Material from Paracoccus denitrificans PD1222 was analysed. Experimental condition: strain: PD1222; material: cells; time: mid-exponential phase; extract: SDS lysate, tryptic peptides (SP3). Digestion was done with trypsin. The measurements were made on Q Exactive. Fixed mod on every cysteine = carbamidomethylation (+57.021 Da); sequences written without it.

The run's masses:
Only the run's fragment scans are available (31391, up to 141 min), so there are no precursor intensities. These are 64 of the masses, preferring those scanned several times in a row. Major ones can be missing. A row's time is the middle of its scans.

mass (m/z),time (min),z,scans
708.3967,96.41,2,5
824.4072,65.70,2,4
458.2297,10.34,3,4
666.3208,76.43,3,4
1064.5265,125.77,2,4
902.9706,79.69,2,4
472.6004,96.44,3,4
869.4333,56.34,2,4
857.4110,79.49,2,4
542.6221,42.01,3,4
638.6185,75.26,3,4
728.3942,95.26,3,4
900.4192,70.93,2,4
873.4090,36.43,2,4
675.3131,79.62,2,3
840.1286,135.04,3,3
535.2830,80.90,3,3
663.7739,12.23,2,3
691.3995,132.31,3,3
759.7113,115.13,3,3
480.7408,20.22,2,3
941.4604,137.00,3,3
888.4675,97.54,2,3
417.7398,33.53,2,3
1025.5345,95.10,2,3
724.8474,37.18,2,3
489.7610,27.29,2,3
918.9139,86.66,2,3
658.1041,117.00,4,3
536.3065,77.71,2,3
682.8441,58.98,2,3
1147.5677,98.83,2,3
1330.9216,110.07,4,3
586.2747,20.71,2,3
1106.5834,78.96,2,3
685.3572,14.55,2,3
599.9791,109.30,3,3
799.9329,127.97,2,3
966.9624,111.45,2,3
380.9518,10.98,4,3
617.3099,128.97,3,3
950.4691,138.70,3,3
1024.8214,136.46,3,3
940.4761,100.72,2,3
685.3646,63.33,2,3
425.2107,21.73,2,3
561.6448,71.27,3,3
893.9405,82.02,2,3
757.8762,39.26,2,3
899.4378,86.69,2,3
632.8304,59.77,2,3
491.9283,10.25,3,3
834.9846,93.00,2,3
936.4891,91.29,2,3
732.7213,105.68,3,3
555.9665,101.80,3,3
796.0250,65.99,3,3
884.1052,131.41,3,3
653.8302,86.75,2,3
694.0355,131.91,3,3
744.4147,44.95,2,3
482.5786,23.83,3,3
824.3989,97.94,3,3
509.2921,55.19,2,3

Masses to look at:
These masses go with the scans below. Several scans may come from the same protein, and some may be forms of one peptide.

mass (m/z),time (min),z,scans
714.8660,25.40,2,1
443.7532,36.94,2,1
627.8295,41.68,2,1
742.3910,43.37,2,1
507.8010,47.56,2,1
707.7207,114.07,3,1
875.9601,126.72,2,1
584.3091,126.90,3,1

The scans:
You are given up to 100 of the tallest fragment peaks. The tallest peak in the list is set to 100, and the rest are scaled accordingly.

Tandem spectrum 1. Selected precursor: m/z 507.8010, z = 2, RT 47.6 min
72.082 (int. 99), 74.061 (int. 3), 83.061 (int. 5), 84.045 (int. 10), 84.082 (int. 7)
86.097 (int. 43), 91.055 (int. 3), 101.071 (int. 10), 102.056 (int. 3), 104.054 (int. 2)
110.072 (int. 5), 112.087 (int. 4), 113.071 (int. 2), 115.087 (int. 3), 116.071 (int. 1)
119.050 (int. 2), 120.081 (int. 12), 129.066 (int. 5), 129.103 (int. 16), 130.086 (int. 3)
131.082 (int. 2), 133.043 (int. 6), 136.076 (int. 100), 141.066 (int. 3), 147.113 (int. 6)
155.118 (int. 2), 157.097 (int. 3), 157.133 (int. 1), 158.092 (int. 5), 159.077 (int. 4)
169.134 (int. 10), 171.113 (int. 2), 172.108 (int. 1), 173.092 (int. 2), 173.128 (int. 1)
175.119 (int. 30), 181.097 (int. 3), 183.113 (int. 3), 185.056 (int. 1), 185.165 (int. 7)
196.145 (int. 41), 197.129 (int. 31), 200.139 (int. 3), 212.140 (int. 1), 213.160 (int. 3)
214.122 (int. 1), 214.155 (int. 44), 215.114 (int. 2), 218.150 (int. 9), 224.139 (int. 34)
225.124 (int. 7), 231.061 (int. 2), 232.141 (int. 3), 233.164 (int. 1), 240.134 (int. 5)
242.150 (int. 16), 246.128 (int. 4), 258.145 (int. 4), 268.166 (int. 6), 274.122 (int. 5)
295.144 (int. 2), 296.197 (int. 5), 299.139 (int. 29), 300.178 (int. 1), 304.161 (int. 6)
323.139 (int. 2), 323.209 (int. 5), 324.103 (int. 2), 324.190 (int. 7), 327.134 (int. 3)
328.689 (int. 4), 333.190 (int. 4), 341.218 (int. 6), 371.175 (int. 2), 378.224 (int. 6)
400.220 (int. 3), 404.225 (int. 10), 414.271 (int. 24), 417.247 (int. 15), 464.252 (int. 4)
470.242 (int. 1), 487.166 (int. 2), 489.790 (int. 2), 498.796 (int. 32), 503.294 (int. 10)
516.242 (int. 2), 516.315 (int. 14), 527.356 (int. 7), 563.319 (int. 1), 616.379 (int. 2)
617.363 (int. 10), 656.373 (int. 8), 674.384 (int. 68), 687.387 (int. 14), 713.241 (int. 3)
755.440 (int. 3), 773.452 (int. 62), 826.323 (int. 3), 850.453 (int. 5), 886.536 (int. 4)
Possible identities:
* QLVGTVLER [firm, 99%]
Protein: Transcriptional regulator, TetR family (Pden_4802, A1BBG9)
Peak identities:
mz,ion
72.082,V immonium
74.061,T immonium
84.045,E-H2O immonium
86.097,L/I immonium
101.071,a1+
102.056,E immonium
112.087,R-NH3 immonium
129.103,int(VG-CO)
131.082,int(GT-CO)
141.066,int(GT-H2O)
157.097,int(VG)
158.092,y1-NH3+
159.077,int(GT)
175.119,y1+
185.165,int(LV-CO)
213.160,int(LV)
214.155,a2+
224.139,b2-H2O+
225.124,b2-NH3+
240.134,int(VGT-H2O)
242.150,b2+
258.145,int(VGT)
300.178,y5-H2O++
304.161,y2+
323.209,b3-H2O+
324.190,b3-NH3+
328.689,y6-H2O++
341.218,b3+
378.224,y7-H2O++
400.220,y3-NH3+
417.247,y3+
498.796,precursor-H2O++
516.315,y4+
617.363,y5+
656.373,y6-H2O+
674.384,y6+
755.440,y7-H2O+
773.452,y7+
886.536,y8+

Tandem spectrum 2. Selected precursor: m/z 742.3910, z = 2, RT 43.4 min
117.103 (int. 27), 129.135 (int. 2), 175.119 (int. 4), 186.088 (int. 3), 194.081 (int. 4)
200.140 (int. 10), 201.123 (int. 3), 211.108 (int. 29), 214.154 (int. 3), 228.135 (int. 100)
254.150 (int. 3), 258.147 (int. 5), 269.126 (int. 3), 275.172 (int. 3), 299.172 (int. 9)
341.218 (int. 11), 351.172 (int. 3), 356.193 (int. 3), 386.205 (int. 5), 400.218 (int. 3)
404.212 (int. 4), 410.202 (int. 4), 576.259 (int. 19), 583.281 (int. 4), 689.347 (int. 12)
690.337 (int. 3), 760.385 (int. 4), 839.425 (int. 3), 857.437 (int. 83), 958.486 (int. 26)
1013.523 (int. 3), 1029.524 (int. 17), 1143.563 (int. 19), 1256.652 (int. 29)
Possible identities:
* VQLNATPALGDEQK [firm, 99%]
Protein: Transcriptional regulator, TetR family (Pden_4802, A1BBG9)
Peak identities:
mz,ion
186.088,int(NA)
200.140,a2+
211.108,b2-NH3+
228.135,b2+
258.147,y2-NH3+
275.172,y2+
299.172,int(LNA)
341.218,b3+
356.193,int(QLN)
386.205,y3-H2O+
400.218,int(LNAT)
404.212,y3+
576.259,y5+
689.347,y6+
760.385,y7+
839.425,y8-H2O+
857.437,y8+
958.486,y9+
1029.524,y10+
1143.563,y11+
1256.652,y12+

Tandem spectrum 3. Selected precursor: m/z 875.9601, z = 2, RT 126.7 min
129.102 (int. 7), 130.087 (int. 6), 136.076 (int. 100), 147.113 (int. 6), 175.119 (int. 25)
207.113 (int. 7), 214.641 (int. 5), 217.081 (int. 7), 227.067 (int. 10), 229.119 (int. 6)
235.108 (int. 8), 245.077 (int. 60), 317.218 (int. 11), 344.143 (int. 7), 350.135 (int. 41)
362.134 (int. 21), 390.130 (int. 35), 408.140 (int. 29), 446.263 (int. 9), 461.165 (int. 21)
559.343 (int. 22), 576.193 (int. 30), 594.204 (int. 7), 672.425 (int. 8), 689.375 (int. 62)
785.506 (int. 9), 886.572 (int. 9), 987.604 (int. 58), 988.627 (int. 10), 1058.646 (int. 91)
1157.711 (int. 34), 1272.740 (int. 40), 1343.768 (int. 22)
Possible identities:
* EDYADVATTLILEGIK [firm, 99%]
Protein: Transcriptional regulator, TetR family (Pden_4802, A1BBG9)
Peak identities:
mz,ion
129.102,y1-H2O+
130.087,y1-NH3+
136.076,Y immonium
147.113,y1+
207.113,int(YA-CO)
217.081,a2+
227.067,b2-H2O+
235.108,int(YA)
245.077,b2+
317.218,y3+
350.135,int(DYA)
390.130,b3-H2O+
408.140,b3+
446.263,y4+
461.165,b4-H2O+
559.343,y5+
576.193,b5-H2O+
594.204,b5+
672.425,y6+
785.506,y7+
987.604,y9+
1058.646,y10+
1157.711,y11+
1272.740,y12+
1343.768,y13+

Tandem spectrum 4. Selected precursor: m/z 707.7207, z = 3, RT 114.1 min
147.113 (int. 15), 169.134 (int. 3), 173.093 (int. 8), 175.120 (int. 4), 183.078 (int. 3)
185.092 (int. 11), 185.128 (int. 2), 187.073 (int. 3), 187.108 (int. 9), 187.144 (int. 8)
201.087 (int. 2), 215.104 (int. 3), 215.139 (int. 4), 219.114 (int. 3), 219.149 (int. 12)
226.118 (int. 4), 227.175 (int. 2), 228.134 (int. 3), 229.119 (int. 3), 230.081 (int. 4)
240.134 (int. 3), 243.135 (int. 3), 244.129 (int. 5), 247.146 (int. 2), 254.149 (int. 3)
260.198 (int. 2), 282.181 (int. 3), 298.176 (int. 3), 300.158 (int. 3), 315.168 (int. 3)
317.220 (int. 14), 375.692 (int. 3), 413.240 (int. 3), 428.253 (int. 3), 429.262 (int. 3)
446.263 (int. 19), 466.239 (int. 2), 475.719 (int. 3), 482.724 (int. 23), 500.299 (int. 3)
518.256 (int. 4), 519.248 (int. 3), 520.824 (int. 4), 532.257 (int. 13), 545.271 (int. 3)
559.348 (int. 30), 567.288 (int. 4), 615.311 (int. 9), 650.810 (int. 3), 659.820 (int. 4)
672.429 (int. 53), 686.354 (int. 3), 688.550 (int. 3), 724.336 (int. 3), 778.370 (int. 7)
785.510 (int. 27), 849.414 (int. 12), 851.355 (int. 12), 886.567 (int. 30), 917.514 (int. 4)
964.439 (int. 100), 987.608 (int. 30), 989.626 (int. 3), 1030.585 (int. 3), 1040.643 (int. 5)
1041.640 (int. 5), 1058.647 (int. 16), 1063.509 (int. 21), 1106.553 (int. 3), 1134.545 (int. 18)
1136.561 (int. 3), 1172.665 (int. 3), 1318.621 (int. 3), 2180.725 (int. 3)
Compared with scan 3, the neutral mass is about 370.23 Da heavier. Shared peaks include that scan's y1+, y3+, y4+, y5+, y6+, y7+, y9+ and y10+. Moved by the same mass: that scan's b2+ to 615.311 (b5+ here), b3+ to 778.370 (b6+ here), b5+ to 964.439 (b8+ here).
Possible identities:
* ITREDYADVATTLILEGIK [firm, 99%]
Protein: Transcriptional regulator, TetR family (Pden_4802, A1BBG9)
Peak identities:
mz,ion
147.113,y1+
173.093,int(AT)
187.073,int(AD)
187.108,int(DV-CO)
187.144,a2+
215.104,int(DV)
215.139,b2+
227.175,int(LI)
243.135,int(LE)
260.198,y2+
300.158,int(LEG)
317.220,y3+
413.240,int(ILEG)
428.253,y4-H2O+
446.263,y4+
482.724,b8++
520.824,y10-H2O++
532.257,b9++
559.348,y5+
615.311,b5+
659.820,b12-H2O++
672.429,y6+
778.370,b6+
785.510,y7+
849.414,b7+
886.567,y8+
964.439,b8+
987.608,y9+
1040.643,y10-H2O+
1041.640,y10-H2O+ M+1
1058.647,y10+
1063.509,b9+
1106.553,a10+
1134.545,b10+
1318.621,b12-H2O+

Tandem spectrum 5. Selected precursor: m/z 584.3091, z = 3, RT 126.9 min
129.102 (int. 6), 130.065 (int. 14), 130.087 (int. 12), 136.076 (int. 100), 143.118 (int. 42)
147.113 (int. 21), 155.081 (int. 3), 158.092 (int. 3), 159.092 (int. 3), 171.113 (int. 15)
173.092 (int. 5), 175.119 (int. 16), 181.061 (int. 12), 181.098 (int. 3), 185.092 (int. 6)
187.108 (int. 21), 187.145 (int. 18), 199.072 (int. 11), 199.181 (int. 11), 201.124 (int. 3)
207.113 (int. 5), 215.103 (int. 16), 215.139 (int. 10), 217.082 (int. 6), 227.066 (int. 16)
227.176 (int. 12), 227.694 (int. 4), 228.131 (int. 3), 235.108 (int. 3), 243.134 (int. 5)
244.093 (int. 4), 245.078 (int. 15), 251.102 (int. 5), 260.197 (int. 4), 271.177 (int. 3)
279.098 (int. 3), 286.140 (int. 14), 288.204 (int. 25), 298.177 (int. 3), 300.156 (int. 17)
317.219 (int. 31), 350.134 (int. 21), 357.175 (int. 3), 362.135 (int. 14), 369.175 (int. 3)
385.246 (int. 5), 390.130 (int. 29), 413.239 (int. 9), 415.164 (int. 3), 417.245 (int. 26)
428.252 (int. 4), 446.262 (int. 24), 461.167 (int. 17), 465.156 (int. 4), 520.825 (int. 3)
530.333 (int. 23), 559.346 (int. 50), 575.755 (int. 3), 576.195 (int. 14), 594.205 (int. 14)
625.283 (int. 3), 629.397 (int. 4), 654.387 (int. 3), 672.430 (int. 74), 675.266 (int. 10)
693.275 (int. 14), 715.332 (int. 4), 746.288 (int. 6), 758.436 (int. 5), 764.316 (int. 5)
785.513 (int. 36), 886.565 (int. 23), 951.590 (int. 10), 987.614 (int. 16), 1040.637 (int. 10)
The same neutral mass as scan 3, at another charge and at about the same time. Recurring here: scan 3's b5+, y1+, y3+, y4+, y5+, y6+, y7+ and y9+.
Possible identities:
* EDYADVATTLILEGIK [firm, 99%]
Protein: Transcriptional regulator, TetR family (Pden_4802, A1BBG9)
Peak identities:
mz,ion
129.102,y1-H2O+
130.087,y1-NH3+
136.076,Y immonium
143.118,int(VA-CO)
147.113,y1+
155.081,int(AT-H2O)
171.113,int(VA)
173.092,int(AT)
187.108,int(DV-CO)
187.145,int(TL-CO)
199.181,int(LI-CO)
207.113,int(YA-CO)
215.103,int(DV)
215.139,int(TL)
217.082,a2+
227.066,b2-H2O+
227.176,int(LI)
235.108,int(YA)
243.134,int(LE)
245.078,b2+
251.102,int(DY-CO)
260.197,y2+
279.098,int(DY)
286.140,int(ADV)
300.156,int(LEG)
317.219,y3+
350.134,int(DYA)
357.175,int(ADVA)
390.130,b3-H2O+
413.239,int(ILEG)
428.252,y4-H2O+
446.262,y4+
461.167,b4-H2O+
520.825,y10-H2O++
559.346,y5+
576.195,b5-H2O+
594.205,b5+
672.430,y6+
675.266,b6-H2O+
693.275,b6+
764.316,b7+
785.513,y7+
886.565,y8+
987.614,y9+
1040.637,y10-H2O+

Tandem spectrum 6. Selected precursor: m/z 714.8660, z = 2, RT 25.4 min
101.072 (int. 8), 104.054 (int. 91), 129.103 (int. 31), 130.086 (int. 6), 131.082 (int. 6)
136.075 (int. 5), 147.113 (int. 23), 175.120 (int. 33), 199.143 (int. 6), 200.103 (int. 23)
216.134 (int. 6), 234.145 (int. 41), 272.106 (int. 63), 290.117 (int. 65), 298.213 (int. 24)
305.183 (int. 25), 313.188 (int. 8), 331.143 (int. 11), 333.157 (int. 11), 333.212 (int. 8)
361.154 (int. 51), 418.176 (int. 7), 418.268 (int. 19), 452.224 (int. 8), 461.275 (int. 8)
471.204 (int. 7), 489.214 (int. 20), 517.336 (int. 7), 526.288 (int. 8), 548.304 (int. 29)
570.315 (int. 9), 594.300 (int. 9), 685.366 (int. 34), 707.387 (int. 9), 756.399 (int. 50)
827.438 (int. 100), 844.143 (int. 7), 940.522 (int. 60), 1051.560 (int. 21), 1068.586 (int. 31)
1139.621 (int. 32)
Possible identities:
* ASMAQIAAHSQVSK [firm, 99%]
Protein: Transcriptional regulator, TetR family (Pden_4802, A1BBG9)
Peak identities:
mz,ion
101.072,Q immonium
104.054,M immonium
129.103,y1-H2O+
130.086,y1-NH3+
131.082,a2+
147.113,y1+
200.103,int(AQ)
216.134,y2-H2O+
234.145,y2+
272.106,b3-H2O+
290.117,b3+
313.188,int(AQI)
331.143,int(MAQ)
333.157,a4+
333.212,y3+
361.154,b4+
418.176,int(SMAQ)
452.224,int(HSQV)
461.275,y4+
471.204,b5-H2O+
489.214,b5+
526.288,y10-NH3++
548.304,y5+
570.315,y11++
685.366,y6+
756.399,y7+
827.438,y8+
940.522,y9+
1051.560,y10-NH3+
1068.586,y10+
1139.621,y11+

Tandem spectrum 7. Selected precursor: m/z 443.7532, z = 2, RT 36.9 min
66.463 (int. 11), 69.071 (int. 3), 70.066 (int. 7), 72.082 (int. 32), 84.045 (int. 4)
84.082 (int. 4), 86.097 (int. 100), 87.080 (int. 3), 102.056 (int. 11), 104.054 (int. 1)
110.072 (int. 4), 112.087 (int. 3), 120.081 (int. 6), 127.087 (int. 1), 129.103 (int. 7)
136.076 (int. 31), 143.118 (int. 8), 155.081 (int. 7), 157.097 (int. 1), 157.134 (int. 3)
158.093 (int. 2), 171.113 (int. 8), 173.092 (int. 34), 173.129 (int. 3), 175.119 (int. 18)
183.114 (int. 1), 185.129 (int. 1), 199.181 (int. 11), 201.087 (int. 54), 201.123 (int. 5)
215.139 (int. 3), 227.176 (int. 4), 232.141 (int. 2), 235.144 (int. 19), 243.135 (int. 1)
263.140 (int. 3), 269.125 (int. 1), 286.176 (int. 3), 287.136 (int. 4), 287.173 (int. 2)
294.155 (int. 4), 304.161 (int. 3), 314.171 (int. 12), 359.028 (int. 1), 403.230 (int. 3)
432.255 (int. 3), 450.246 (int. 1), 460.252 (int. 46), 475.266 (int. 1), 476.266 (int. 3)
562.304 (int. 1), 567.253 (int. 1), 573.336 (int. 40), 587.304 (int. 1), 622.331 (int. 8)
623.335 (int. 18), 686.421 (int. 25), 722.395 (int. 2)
Possible identities:
* AEILGVER [firm, 99%]
Protein: Transcriptional regulator, TetR family (Pden_4802, A1BBG9)
Peak identities:
mz,ion
72.082,V immonium
84.045,E-H2O immonium
86.097,L/I immonium
102.056,E immonium
112.087,R-NH3 immonium
129.103,int(GV-CO)
143.118,int(LG-CO)
157.097,int(GV)
158.093,y1-NH3+
171.113,int(LG)
173.092,a2+
175.119,y1+
199.181,int(IL-CO)
201.087,b2+
215.139,int(EI-CO)
227.176,int(IL)
243.135,int(EI)
286.176,a3+
287.136,y2-NH3+
287.173,y5++
304.161,y2+
314.171,b3+
403.230,y3+
460.252,y4+
573.336,y5+
686.421,y6+

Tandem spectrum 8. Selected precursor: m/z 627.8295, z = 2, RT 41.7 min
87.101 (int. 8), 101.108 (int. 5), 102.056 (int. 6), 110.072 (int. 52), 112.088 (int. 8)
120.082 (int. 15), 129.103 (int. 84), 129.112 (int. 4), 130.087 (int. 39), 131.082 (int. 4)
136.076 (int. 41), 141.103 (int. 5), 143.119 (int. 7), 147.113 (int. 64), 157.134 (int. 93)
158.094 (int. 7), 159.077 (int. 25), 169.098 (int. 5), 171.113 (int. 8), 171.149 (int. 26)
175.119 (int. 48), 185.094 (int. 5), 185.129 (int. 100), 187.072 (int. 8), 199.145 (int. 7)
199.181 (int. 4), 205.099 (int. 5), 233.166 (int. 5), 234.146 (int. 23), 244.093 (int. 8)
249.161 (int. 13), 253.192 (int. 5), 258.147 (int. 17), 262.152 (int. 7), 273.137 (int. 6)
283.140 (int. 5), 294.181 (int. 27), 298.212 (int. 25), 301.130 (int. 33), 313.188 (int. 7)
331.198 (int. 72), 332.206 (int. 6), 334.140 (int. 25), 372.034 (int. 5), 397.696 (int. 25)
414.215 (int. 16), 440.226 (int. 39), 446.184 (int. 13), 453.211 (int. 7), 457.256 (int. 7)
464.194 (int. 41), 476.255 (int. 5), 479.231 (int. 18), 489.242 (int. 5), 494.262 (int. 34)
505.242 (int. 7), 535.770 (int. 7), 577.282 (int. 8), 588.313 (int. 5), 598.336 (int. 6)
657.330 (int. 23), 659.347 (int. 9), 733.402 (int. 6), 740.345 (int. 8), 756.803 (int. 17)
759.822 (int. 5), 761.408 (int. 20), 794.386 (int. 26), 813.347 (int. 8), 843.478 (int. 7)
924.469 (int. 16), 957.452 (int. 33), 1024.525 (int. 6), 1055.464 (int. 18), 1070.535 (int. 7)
Possible identities:
* ALLYHYYPSK [firm, 99%]
Protein: Transcriptional regulator, TetR family (Pden_4802, A1BBG9)
Peak identities:
mz,ion
101.108,K immonium
110.072,H immonium
129.103,y1-H2O+
130.087,y1-NH3+
136.076,Y immonium
147.113,y1+
157.134,a2+
185.094,int(PS)
185.129,b2+
234.146,y2+
273.137,int(YH-CO)
298.212,b3+
301.130,int(YH)
313.188,y3-H2O+
331.198,y3+
397.696,y6++
414.215,int(LYH)
464.194,int(YHY)
476.255,y4-H2O+
479.231,y7++
494.262,y4+
535.770,y8++
577.282,int(LYHY)
598.336,b5+
657.330,y5+
733.402,a6+
761.408,b6+
794.386,y6+
924.469,b7+
957.452,y7+
1070.535,y8+

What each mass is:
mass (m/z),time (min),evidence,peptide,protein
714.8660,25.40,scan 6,ASMAQIAAHSQVSK,"Transcriptional regulator, TetR family (A1BBG9)"
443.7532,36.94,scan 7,AEILGVER,"Transcriptional regulator, TetR family (A1BBG9)"
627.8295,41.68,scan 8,ALLYHYYPSK,"Transcriptional regulator, TetR family (A1BBG9)"
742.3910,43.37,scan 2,VQLNATPALGDEQK,"Transcriptional regulator, TetR family (A1BBG9)"
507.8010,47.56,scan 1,QLVGTVLER,"Transcriptional regulator, TetR family (A1BBG9)"
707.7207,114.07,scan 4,ITREDYADVATTLILEGIK,"Transcriptional regulator, TetR family (A1BBG9)"
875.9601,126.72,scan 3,EDYADVATTLILEGIK,"Transcriptional regulator, TetR family (A1BBG9)"
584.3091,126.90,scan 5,EDYADVATTLILEGIK,"Transcriptional regulator, TetR family (A1BBG9)"

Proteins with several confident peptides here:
- Scans 1, 2, 3, 4, 5, 6, 7 and 8: 7 peptides of Transcriptional regulator, TetR family (Pden_4802, A1BBG9). These scans cover residues 32-55, 90-98, 108-129 and 178-196 of its 199 residues.